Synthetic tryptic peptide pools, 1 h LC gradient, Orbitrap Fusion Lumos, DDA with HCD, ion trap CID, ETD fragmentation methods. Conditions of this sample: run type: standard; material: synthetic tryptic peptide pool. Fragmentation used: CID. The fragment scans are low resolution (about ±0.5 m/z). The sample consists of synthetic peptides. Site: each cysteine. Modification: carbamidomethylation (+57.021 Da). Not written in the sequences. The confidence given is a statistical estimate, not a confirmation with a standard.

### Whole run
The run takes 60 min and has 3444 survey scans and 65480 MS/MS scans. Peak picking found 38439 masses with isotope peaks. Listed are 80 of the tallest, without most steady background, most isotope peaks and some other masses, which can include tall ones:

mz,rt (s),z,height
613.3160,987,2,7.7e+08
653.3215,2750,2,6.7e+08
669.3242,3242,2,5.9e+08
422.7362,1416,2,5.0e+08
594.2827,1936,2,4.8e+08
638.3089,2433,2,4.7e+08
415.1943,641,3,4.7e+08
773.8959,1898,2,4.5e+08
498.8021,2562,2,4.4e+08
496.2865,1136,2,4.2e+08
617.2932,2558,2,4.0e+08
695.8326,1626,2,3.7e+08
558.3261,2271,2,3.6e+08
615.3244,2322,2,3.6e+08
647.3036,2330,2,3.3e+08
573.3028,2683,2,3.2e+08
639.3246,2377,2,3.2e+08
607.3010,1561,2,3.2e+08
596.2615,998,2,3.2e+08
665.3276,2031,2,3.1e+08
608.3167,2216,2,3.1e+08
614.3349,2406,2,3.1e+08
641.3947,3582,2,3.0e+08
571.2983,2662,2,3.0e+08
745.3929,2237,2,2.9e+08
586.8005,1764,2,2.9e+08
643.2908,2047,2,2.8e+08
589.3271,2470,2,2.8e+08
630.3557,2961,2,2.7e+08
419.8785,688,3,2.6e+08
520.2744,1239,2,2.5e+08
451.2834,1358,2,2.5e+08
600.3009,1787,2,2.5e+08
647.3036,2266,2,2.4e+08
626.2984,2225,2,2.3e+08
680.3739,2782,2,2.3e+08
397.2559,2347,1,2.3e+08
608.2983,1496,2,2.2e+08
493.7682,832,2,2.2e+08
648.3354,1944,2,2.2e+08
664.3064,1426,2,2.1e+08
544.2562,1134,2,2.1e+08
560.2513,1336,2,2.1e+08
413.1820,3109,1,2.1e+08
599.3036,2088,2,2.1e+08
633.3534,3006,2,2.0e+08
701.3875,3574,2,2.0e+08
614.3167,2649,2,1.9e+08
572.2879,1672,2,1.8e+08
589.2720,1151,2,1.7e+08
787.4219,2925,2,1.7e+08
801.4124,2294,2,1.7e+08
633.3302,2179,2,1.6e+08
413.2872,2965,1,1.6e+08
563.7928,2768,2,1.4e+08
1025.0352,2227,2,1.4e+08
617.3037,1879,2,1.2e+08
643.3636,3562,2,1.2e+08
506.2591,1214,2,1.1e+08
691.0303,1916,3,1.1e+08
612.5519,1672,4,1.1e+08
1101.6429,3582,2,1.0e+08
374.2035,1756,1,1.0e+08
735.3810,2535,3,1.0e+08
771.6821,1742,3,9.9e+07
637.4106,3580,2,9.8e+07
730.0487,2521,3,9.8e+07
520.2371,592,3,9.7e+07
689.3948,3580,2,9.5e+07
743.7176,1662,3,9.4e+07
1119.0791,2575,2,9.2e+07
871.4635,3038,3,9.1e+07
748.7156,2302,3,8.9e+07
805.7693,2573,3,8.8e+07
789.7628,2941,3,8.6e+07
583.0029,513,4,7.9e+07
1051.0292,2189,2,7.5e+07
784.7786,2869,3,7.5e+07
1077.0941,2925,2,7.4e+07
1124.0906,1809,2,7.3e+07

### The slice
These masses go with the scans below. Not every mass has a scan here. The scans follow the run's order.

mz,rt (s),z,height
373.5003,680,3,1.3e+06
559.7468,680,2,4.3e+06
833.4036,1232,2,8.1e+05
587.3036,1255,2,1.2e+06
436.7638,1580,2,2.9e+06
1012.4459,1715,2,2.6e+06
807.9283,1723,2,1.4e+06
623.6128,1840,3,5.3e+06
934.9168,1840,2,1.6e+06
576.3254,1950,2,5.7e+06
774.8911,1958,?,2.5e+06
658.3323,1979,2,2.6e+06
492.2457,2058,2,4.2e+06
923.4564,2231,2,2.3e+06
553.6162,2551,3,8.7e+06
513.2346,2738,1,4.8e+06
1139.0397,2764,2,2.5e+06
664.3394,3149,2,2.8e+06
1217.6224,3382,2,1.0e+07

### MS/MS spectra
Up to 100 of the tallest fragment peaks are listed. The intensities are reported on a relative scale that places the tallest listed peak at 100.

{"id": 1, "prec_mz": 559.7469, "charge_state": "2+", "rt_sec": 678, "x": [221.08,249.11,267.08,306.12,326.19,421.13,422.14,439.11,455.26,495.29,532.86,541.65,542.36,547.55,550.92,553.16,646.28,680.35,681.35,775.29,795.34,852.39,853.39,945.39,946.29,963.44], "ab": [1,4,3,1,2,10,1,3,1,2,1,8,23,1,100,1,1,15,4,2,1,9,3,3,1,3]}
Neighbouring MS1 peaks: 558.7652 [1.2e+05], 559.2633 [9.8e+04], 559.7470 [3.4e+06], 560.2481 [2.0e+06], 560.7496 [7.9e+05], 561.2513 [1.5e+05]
Interpreted peaks:
- 326.19: y3
- 455.26: y4
- 680.35: y6
- 852.39: y8
- 495.29: y9^2
- 267.08: b2
- 439.11: b4
- 963.44: b9
- 249.11: b2-18
- 306.12: b3-18
- 421.13: b4-18
- 646.28: b6-18
- 775.29: b7-18
- 945.39: b9-18
- 550.92: parent-18^2
- 422.14: b4-18 isotope
- 681.35: y6 isotope
- 853.39: y8 isotope
- 946.29: b9-18 isotope
Match: EHGDPQEGLH - 0.99

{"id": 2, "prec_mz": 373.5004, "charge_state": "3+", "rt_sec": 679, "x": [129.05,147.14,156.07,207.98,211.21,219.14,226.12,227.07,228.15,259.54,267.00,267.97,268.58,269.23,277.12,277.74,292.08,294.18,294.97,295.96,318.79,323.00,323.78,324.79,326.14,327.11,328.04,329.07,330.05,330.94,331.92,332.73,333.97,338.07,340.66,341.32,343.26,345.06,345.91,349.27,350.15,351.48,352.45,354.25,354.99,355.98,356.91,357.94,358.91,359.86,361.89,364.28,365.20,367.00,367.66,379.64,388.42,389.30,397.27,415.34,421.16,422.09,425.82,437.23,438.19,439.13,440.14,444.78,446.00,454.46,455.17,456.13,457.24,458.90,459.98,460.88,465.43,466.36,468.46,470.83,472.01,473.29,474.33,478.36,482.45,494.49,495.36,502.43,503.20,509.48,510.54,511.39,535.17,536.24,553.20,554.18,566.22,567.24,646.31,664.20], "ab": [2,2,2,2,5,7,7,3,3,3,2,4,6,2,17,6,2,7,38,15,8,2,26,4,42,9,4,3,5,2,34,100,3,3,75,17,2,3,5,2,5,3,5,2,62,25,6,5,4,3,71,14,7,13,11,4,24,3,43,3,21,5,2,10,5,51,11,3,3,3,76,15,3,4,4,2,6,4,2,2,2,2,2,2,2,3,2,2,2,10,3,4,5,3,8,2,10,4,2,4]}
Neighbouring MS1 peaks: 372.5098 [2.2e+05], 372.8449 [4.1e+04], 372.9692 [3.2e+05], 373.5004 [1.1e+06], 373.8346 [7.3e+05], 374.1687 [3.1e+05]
The same neutral mass as scan 1, at another charge and at about the same time. The peaks in common include that scan's b2, b4, y3 and y4.
Interpreted peaks:
- 156.07: y1
- 326.14: y3
- 455.17: y4
- 340.66: y6^2
- 267.00: b2
- 439.13: b4
- 664.20: b6
- 332.73: b6^2
- 397.27: b7^2
- 437.23: y4-18
- 566.22: y5-17
- 421.16: b4-18
- 323.78: b6-18^2
- 367.66: parent-18^3
- 422.09: b4-18 isotope
- 440.14: b4 isotope
- 456.13: y4 isotope
- 567.24: y5-17 isotope
Match: EHGDPQEGLH - 0.99

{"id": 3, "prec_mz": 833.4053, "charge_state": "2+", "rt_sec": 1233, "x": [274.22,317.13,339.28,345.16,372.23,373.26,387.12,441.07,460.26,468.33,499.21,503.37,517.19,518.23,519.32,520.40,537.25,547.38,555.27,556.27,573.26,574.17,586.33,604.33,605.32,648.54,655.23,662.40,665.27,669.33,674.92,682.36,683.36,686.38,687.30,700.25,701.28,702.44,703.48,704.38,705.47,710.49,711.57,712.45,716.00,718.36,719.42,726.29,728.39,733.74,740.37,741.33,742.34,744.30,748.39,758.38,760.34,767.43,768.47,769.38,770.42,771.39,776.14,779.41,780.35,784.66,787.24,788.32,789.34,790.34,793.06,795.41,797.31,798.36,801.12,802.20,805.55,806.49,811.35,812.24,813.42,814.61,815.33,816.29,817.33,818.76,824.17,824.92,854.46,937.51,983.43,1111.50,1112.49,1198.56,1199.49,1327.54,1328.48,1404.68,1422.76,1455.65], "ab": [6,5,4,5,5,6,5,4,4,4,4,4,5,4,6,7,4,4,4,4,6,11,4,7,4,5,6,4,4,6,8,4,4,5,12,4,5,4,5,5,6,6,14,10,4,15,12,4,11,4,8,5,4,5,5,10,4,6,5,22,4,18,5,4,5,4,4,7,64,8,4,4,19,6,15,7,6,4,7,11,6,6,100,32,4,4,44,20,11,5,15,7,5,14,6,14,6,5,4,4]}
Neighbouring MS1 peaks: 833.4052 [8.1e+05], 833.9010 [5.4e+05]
Interpreted peaks:
- 345.16: y3
- 503.37: y5
- 604.33: y6
- 767.43: y7
- 854.46: y8
- 983.43: y9
- 1111.50: y10
- 1198.56: y11
- 1327.54: y12
- 1455.65: y13
- 728.39: y13^2
- 339.28: b3
- 468.33: b4
- 555.27: b5
- 812.24: b7
- 586.33: y6-18
- 537.25: b5-18
- 665.27: b6-18
- 795.41: b7-17
- 1404.68: b13-18
- 824.17: parent-18^2
- 813.42: b7 isotope
- 1112.49: y10 isotope
- 1199.49: y11 isotope
- 1328.48: y12 isotope
Match: PLQESQESYTTGTPK - 0.99

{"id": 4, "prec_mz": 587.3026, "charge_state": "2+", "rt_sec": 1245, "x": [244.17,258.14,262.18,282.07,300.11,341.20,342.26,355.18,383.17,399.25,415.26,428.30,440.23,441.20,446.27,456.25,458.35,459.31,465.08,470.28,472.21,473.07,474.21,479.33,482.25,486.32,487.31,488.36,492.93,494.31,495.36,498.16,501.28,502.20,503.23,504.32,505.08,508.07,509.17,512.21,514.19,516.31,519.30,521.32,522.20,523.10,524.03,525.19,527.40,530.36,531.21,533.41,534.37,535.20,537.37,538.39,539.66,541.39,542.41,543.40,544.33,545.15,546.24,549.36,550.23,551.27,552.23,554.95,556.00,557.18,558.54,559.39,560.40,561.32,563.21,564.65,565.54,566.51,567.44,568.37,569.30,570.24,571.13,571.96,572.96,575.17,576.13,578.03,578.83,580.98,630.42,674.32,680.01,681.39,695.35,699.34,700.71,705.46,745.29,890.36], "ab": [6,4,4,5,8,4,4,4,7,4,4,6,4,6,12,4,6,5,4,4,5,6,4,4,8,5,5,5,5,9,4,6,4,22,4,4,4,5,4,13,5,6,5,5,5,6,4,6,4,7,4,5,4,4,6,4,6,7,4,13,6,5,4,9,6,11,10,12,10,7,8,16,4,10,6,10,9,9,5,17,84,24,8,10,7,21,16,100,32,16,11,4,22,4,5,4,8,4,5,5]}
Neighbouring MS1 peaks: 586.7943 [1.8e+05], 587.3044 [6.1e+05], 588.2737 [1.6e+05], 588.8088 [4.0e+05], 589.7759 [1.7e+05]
Interpreted peaks: none made
Match: no peptide assigned

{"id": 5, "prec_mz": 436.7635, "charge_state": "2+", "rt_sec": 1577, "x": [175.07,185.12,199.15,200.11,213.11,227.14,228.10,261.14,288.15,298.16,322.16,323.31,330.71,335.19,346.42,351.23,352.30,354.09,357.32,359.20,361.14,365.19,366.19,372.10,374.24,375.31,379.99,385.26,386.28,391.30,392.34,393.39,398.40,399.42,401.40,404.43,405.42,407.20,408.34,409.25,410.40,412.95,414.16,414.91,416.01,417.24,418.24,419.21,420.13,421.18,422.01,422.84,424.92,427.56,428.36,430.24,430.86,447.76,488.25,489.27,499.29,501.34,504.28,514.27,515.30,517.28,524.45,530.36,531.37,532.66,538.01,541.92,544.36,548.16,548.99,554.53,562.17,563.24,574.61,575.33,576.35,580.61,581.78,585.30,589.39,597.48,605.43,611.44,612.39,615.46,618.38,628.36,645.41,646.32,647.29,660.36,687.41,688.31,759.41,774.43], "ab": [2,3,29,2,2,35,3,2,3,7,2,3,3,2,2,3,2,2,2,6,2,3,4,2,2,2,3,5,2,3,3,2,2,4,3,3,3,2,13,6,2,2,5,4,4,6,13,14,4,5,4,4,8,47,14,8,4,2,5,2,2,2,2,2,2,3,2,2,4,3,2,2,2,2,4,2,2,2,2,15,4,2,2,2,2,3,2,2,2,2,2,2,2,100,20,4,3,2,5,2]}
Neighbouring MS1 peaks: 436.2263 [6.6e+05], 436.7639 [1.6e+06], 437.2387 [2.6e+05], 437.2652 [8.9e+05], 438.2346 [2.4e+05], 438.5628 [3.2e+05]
Interpreted peaks:
- 175.07: y1
- 288.15: y2
- 359.20: y3
- 488.25: y4
- 575.33: y5
- 646.32: y6
- 759.41: y7
- 227.14: b2
- 298.16: b3
- 385.26: b4
- 514.27: b5
- 585.30: b6
- 628.36: y6-18
- 199.15: a2
- 427.56: parent-18^2
- 386.28: b4 isotope
- 489.27: y4 isotope
- 576.35: y5 isotope
- 647.29: y6 isotope
Match: ILASEALR - 0.99

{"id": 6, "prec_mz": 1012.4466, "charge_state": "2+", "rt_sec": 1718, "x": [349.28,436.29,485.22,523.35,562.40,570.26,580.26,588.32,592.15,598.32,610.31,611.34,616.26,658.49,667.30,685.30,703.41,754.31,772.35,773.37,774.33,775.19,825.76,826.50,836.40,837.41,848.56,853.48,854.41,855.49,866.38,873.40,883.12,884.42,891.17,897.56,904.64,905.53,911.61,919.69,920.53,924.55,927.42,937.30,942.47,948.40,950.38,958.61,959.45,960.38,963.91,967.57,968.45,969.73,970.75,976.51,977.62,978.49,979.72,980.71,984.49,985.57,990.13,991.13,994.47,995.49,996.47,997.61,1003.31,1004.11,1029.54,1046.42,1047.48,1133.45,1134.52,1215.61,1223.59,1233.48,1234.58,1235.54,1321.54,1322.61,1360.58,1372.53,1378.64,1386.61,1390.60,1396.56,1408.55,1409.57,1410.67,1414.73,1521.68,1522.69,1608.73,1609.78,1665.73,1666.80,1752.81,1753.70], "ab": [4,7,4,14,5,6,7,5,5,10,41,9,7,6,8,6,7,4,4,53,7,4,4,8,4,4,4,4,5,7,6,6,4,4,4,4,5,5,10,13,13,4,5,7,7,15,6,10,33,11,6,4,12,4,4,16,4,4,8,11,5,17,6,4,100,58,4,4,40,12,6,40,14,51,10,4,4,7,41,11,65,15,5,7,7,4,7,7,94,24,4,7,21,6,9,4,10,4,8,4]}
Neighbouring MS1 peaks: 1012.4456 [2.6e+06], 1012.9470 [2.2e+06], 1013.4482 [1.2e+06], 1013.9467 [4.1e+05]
Interpreted peaks:
- 349.28: y3
- 436.29: y4
- 523.35: y5
- 610.31: y6
- 773.37: y7
- 959.45: y8
- 1046.42: y9
- 1133.45: y10
- 1234.58: y11
- 1321.54: y12
- 1408.55: y13
- 1521.68: y14
- 1608.73: y15
- 1665.73: y16
- 1752.81: y17
- 920.53: y18^2
- 963.91: y19^2
- 616.26: b7
- 703.41: b8
- 978.49: b11
- 1414.73: b14
- 942.47: y8-17
- 1390.60: y13-18
- 911.61: y18-18^2
- 485.22: b6-18
- 598.32: b7-18
- 685.30: b8-18
- 772.35: b9-18
- 873.40: b10-18
- 1233.48: b13-18
- 1396.56: b14-18
- 588.32: a7
- 1223.59: a13
- 1386.61: a14
- 1003.31: parent-18^2
- 611.34: y6 isotope
- 774.33: y7 isotope
- 960.38: y8 isotope
- 1134.52: y10 isotope
- 1235.54: y11 isotope
- 1322.61: y12 isotope
- 1409.57: y13 isotope
- 1522.69: y14 isotope
- 1609.78: y15 isotope
- 1666.80: y16 isotope
- 1753.70: y17 isotope
Match: PSSSGSLSSTSSWYSSSSSR - 0.99

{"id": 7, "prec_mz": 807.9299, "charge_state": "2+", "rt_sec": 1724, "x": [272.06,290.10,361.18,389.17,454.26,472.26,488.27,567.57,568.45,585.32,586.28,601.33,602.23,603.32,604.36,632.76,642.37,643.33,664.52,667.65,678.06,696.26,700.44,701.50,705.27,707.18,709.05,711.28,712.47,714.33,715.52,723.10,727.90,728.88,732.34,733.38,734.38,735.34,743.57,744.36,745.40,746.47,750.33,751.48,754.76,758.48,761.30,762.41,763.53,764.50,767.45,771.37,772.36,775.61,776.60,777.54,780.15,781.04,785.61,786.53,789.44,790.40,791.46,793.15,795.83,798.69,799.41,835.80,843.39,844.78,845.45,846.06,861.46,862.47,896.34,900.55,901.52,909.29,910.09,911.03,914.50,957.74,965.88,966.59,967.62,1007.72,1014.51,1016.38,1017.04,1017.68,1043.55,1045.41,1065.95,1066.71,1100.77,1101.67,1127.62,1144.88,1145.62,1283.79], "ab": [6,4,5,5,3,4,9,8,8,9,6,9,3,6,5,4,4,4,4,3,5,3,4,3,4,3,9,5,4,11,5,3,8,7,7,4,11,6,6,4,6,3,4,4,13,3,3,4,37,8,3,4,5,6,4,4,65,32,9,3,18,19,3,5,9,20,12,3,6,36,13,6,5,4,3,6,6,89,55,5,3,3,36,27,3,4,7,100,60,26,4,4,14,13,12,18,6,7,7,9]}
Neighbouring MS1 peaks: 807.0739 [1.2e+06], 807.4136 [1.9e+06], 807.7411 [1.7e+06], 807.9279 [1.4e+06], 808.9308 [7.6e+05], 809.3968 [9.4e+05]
Interpreted peaks:
- 488.27: y5
- 601.33: y6
- 714.33: y7
- 785.61: y8
- 914.50: y9
- 709.05: y14^2
- 901.52: b9
- 1014.51: b10
- 1127.62: b11
- 1283.79: b12
- 727.90: b14^2
- 763.53: b15^2
- 798.69: parent-18^2
- 602.23: y6 isotope
- 715.52: y7 isotope
- 786.53: y8 isotope
Match: VVTSGEQEAILRGNAA - 0.90

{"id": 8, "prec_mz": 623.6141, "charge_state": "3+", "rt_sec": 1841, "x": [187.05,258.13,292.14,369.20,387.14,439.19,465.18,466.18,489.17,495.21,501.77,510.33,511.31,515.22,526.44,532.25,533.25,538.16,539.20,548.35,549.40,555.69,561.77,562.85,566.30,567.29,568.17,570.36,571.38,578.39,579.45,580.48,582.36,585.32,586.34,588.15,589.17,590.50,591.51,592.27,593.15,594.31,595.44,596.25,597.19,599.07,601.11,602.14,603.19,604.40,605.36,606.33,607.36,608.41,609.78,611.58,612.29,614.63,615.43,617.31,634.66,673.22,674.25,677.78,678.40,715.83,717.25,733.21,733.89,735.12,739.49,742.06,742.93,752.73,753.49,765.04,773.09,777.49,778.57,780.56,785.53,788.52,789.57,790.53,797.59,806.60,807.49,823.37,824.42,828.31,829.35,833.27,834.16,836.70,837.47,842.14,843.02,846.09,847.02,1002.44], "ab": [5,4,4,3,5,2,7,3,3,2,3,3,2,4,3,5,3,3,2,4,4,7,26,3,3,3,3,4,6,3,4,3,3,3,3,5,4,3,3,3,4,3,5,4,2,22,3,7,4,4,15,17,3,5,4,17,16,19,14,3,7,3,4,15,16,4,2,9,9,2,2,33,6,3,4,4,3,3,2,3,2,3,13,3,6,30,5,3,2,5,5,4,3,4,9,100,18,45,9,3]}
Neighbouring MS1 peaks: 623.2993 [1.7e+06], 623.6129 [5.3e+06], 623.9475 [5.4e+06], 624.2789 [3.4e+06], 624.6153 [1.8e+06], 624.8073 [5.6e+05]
Interpreted peaks:
- 292.14: y2
- 439.19: y3
- 1002.44: y8
- 599.07: y10^2
- 677.78: y12^2
- 742.06: y13^2
- 806.60: y14^2
- 842.14: y15^2
- 187.05: b2
- 258.13: b3
- 387.14: b4
- 515.22: b5
- 602.14: b6
- 673.22: b7
- 789.57: b15^2
- 846.09: b16^2
- 603.19: b6 isotope
Match: GEAEQSAGHPSEHLFIC - 0.99

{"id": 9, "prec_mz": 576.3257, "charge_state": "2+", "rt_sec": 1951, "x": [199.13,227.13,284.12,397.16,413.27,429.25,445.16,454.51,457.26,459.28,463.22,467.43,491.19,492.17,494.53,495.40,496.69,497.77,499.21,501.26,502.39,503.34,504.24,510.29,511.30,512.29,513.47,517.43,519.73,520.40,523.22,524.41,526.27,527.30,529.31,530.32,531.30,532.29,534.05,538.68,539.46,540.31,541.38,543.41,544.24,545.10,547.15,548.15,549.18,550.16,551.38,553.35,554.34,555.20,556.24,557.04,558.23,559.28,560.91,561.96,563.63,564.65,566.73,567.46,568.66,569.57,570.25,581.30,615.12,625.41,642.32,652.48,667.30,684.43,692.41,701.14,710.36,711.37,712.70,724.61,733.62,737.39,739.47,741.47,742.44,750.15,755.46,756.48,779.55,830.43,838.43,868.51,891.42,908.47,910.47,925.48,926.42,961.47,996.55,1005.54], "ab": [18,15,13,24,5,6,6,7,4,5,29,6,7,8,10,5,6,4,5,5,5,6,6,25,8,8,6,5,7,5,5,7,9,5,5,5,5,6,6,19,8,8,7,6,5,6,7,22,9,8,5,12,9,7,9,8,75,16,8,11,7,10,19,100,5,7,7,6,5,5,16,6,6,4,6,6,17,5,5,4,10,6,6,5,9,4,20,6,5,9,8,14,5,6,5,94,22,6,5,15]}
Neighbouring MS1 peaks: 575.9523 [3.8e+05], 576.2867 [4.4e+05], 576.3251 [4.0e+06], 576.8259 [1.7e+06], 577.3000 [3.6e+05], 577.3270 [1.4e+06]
Interpreted peaks:
- 284.12: y2
- 397.16: y3
- 510.29: y4
- 581.30: y5
- 710.36: y6
- 838.43: y7
- 925.48: y8
- 463.22: y8^2
- 227.13: b2
- 642.32: b6
- 755.46: b7
- 868.51: b8
- 1005.54: b9
- 692.41: y6-18
- 908.47: y8-17
- 553.35: b5-18
- 737.39: b7-18
- 199.13: a2
- 567.46: parent-18^2
- 511.30: y4 isotope
- 711.37: y6 isotope
- 756.48: b7 isotope
- 926.42: y8 isotope
Match: LISQEALLHQ - 0.99

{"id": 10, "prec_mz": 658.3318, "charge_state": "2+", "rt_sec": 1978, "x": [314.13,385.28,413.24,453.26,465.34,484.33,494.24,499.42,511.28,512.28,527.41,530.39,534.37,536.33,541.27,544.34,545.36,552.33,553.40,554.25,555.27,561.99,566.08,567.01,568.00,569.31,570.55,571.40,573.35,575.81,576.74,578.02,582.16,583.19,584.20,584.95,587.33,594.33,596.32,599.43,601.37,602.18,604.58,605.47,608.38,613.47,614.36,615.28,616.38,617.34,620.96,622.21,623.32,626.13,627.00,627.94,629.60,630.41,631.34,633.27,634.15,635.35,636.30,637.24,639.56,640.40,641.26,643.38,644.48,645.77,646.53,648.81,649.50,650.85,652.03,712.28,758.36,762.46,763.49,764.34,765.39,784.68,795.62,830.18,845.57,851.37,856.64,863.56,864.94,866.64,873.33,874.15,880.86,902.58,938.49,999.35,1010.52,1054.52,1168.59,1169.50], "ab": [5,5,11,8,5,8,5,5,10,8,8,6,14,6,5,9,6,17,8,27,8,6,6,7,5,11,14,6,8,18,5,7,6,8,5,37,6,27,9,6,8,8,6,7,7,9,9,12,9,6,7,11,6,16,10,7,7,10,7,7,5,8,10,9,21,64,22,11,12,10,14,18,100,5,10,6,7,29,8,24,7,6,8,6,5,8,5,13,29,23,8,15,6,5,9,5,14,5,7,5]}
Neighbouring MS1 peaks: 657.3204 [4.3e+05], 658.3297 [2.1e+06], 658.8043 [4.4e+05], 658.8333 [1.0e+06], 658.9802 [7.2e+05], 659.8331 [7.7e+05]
Interpreted peaks:
- 453.26: y4
- 554.25: y5
- 764.34: y7
- 851.37: y8
- 465.34: b4
- 552.33: b5
- 762.46: b7
- 863.56: b8
- 1010.52: b9
- 1168.59: b11
- 584.95: b11^2
- 845.57: b8-18
- 534.37: b5-18 or b10^2
- 649.50: parent-18^2
- 553.40: b5 isotope
- 555.27: y5 isotope
- 763.49: b7 isotope
- 765.39: y7 isotope
- 1169.50: b11 isotope
Match: LHLTSPITM[Oxidation]GTE - 0.99

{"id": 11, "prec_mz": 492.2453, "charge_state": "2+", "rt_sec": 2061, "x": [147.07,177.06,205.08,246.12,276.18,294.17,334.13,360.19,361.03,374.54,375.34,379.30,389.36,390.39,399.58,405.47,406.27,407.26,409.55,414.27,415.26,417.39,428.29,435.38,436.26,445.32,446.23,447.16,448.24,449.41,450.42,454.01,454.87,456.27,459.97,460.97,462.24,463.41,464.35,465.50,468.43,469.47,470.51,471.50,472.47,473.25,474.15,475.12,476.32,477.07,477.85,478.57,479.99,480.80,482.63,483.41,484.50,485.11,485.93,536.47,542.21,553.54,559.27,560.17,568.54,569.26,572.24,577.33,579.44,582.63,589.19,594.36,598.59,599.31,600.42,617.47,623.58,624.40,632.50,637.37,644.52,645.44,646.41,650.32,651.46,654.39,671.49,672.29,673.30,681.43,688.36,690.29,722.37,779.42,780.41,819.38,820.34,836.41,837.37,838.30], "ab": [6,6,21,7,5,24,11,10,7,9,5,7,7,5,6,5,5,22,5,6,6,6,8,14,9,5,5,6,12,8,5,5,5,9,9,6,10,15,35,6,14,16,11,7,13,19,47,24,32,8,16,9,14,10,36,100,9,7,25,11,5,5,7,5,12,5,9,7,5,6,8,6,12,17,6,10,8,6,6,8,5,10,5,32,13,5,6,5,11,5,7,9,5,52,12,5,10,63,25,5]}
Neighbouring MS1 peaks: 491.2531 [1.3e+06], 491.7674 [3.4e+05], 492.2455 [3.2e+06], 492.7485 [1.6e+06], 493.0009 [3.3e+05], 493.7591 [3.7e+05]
Interpreted peaks:
- 147.07: y1
- 294.17: y2
- 407.26: y3
- 650.32: y5
- 779.42: y6
- 836.41: y7
- 205.08: b2
- 334.13: b3
- 448.24: b4
- 577.33: b5
- 690.29: b6
- 276.18: y2-18
- 559.27: b5-18
- 673.30: b6-17
- 820.34: b7-17
- 177.06: a2
- 483.41: parent-18^2
- 651.46: y5 isotope
- 780.41: y6 isotope
Match: FGENELFK - 0.99

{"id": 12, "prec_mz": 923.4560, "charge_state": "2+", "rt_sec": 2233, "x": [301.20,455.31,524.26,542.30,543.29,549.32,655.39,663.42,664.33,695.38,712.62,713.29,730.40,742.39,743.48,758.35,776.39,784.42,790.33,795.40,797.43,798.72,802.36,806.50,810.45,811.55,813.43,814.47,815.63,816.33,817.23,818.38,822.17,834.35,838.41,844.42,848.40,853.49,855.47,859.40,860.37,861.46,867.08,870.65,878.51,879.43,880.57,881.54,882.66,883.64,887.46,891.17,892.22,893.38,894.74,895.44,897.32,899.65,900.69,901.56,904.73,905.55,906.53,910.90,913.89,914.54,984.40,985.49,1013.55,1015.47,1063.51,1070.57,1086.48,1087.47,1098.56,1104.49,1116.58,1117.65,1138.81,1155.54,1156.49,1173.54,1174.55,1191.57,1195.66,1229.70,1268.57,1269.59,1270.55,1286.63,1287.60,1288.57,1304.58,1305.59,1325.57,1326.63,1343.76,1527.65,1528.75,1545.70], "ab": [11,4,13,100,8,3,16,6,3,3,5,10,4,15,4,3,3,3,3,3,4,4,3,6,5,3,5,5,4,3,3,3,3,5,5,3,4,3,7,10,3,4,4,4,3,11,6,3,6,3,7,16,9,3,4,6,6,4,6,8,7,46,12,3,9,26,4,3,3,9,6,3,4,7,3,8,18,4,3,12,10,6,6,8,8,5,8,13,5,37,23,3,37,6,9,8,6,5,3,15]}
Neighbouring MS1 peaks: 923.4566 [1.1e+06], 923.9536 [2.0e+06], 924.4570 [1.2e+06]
Interpreted peaks:
- 301.20: y3
- 542.30: y6
- 655.39: y7
- 742.39: y8
- 855.47: y9
- 1015.47: y10
- 1116.58: y11
- 1229.70: y12
- 1343.76: y13
- 730.40: b7
- 1104.49: b10
- 1191.57: b11
- 1304.58: b12
- 1545.70: b15
- 524.26: y6-18
- 838.41: y9-17
- 1098.56: y11-18
- 713.29: b7-17
- 813.43: b8-18
- 814.47: b8-17
- 1086.48: b10-18
- 1087.47: b10-17
- 1173.54: b11-18
- 1286.63: b12-18
- 1527.65: b15-18
- 914.54: parent-18^2
- 543.29: y6 isotope
- 743.48: y8 isotope
- 815.63: b8-17 isotope
- 1117.65: y11 isotope
- 1305.59: b12 isotope
Match: NTSAENLTCLSLPGSPGK - 0.99

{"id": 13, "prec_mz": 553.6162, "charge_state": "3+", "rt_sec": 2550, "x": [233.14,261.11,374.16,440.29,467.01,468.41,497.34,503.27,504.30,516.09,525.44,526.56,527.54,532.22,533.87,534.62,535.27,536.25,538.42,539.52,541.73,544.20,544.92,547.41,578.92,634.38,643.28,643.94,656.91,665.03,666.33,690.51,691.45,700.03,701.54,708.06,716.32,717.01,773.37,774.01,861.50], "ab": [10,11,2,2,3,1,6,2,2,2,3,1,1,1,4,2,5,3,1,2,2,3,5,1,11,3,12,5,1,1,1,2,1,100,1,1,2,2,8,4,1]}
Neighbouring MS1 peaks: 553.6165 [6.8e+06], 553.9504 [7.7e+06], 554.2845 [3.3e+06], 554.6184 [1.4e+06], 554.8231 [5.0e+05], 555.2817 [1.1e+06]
Interpreted peaks:
- 497.34: y9^2
- 578.92: y10^2
- 643.28: y11^2
- 700.03: y12^2
- 467.01: y12^3
- 773.37: y13^2
- 261.11: b2
- 503.27: b4
- 634.38: y11-18^2
- 233.14: a2
Match: LFLEYGFVSVHNPH - 0.99

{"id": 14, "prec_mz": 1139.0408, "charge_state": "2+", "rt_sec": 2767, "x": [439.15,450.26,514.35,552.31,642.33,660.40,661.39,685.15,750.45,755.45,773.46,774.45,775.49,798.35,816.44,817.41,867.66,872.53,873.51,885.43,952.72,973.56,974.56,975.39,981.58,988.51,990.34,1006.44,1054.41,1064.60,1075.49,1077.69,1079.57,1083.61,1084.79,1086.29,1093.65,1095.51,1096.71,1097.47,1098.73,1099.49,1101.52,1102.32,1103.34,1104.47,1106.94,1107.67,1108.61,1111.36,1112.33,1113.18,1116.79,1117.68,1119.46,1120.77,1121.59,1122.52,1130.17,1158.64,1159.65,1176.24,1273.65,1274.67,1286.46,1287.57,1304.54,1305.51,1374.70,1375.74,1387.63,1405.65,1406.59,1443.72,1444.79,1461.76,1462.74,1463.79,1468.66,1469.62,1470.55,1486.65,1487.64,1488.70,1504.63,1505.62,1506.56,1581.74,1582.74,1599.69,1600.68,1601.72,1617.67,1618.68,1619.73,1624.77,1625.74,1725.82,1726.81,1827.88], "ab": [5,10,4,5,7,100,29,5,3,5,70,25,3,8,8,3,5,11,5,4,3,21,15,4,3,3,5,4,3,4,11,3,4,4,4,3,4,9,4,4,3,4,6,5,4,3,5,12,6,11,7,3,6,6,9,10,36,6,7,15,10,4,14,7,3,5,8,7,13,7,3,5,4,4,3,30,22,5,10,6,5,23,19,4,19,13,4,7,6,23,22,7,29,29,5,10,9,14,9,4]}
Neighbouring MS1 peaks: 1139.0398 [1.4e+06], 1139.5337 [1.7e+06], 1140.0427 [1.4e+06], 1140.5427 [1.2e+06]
Interpreted peaks:
- 450.26: y4
- 660.40: y6
- 773.46: y7
- 872.53: y8
- 973.56: y9
- 1158.64: y11
- 1273.65: y12
- 1374.70: y13
- 1461.76: y14
- 1624.77: y15
- 1725.82: y16
- 439.15: b3
- 552.31: b4
- 816.44: b6
- 1119.46: b9
- 1304.54: b11
- 1405.65: b12
- 1504.63: b13
- 1617.67: b14
- 1827.88: b16
- 642.33: y6-18
- 755.45: y7-18
- 1083.61: y10-18
- 1443.72: y14-18
- 798.35: b6-18
- 885.43: b7-18
- 1286.46: b11-18
- 1287.57: b11-17
- 1387.63: b12-18
- 1486.65: b13-18
- 1599.69: b14-18
- 1130.17: parent-18^2
- 661.39: y6 isotope
- 774.45: y7 isotope
- 817.41: b6 isotope
- 873.51: y8 isotope
- 974.56: y9 isotope
- 1084.79: y10-18 isotope
- 1159.65: y11 isotope
- 1274.67: y12 isotope
- 1305.51: b11 isotope
- 1375.74: y13 isotope
- 1406.59: b12 isotope
- 1462.74: y14 isotope
- 1505.62: b13 isotope
- 1618.68: b14 isotope
- 1625.74: y15 isotope
- 1726.81: y16 isotope
Match: MCFITYSTDGQTVLPLTSDK - 0.99

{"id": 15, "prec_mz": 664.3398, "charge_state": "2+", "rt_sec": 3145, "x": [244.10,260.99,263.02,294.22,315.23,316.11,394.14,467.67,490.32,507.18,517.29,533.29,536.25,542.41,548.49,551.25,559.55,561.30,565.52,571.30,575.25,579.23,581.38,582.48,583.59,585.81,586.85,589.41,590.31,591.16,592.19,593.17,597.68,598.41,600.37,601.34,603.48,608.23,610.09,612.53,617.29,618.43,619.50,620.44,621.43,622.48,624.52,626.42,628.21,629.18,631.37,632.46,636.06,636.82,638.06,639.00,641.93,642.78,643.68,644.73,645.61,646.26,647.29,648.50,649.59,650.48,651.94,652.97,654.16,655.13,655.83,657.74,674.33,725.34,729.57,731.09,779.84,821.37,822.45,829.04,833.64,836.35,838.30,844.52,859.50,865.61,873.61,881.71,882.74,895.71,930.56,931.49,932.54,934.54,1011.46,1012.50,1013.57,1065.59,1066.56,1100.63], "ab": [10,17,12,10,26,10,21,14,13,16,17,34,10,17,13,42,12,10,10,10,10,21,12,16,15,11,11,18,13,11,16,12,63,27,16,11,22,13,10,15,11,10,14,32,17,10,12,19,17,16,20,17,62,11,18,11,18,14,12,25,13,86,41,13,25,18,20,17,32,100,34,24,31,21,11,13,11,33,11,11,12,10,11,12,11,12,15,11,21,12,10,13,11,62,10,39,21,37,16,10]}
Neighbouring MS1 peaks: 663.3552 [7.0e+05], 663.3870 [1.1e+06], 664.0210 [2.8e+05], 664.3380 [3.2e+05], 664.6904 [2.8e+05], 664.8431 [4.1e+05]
Interpreted peaks:
- 263.02: y2
- 394.14: y3
- 507.18: y4
- 654.16: y5
- 725.34: y6
- 838.30: y7
- 636.06: y11^2
- 294.22: b3
- 490.32: b5
- 674.33: b7
- 821.37: b8
- 934.54: b9
- 1065.59: b10
- 533.29: b10^2
- 655.13: parent-18^2
- 822.45: b8 isotope
- 1066.56: b10 isotope
Match: GHVPVLAFIMED - 0.99

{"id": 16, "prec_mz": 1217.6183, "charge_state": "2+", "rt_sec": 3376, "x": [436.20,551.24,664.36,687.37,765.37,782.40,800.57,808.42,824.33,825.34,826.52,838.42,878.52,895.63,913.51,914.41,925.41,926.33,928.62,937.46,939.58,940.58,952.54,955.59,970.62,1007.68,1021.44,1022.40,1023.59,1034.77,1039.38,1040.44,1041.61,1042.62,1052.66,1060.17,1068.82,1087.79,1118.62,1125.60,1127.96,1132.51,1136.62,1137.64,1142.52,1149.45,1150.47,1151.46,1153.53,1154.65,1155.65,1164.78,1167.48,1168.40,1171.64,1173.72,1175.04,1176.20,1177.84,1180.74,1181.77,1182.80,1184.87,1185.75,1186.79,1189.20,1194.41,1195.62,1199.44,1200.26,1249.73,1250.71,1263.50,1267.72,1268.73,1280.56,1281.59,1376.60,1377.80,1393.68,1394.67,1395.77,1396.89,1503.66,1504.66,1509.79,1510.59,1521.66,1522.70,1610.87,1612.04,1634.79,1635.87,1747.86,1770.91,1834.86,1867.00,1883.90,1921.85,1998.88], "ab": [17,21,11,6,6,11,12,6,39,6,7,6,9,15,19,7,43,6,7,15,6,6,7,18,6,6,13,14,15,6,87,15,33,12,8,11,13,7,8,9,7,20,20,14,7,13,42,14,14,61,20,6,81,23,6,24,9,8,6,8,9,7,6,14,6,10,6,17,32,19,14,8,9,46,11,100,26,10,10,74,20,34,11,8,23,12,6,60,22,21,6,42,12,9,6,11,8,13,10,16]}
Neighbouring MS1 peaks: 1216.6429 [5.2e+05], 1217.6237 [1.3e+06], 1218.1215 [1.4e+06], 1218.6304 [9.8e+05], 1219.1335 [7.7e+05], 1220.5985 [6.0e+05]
Interpreted peaks:
- 436.20: y3
- 551.24: y4
- 664.36: y5
- 824.33: y6
- 925.41: y7
- 1039.38: y8
- 1167.48: y9
- 1280.56: y10
- 1393.68: y11
- 1521.66: y12
- 1634.79: y13
- 1747.86: y14
- 1834.86: y15
- 1921.85: y16
- 1125.60: y19^2
- 687.37: b7
- 800.57: b8
- 913.51: b9
- 1041.61: b10
- 1154.65: b11
- 1267.72: b12
- 1395.77: b13
- 1509.79: b14
- 1610.87: b15
- 1770.91: b16
- 1883.90: b17
- 1021.44: y8-18
- 1022.40: y8-17
- 1149.45: y9-18
- 1150.47: y9-17
- 1263.50: y10-17
- 1376.60: y11-17
- 1503.66: y12-18
- 1504.66: y12-17
- 952.54: y16-18^2
- 1060.17: y18-18^2
- 782.40: b8-18
- 895.63: b9-18
- 1023.59: b10-18
- 1136.62: b11-18
- 1249.73: b12-18
- 1377.80: b13-18
- 1867.00: b17-17
- 825.34: y6 isotope
- 914.41: b9 isotope
- 926.33: y7 isotope
- 1040.44: y8 isotope
- 1042.62: b10 isotope
- 1151.46: y9-17 isotope
- 1155.65: b11 isotope
- 1168.40: y9 isotope
- 1268.73: b12 isotope
- 1281.59: y10 isotope
- 1394.67: y11 isotope
- 1396.89: b13 isotope
- 1510.59: b14 isotope
- 1522.70: y12 isotope
- 1612.04: b15 isotope
- 1635.87: y13 isotope
Match: ALLSQSSLLQLLQNTCLDCEK - 0.99

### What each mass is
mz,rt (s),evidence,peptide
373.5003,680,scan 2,EHGDPQEGLH
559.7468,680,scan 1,EHGDPQEGLH
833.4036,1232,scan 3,PLQESQESYTTGTPK
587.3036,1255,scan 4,unlabelled
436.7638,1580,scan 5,ILASEALR
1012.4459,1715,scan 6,PSSSGSLSSTSSWYSSSSSR
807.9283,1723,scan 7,VVTSGEQEAILRGNAA
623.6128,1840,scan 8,GEAEQSAGHPSEHLFIC
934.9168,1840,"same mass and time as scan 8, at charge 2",GEAEQSAGHPSEHLFIC
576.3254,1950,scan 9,LISQEALLHQ
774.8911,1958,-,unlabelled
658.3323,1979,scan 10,LHLTSPITM[Oxidation]GTE
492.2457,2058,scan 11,FGENELFK
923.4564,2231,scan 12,NTSAENLTCLSLPGSPGK
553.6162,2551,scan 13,LFLEYGFVSVHNPH
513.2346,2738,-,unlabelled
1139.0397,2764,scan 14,MCFITYSTDGQTVLPLTSDK
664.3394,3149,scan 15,GHVPVLAFIMED
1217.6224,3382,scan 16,ALLSQSSLLQLLQNTCLDCEK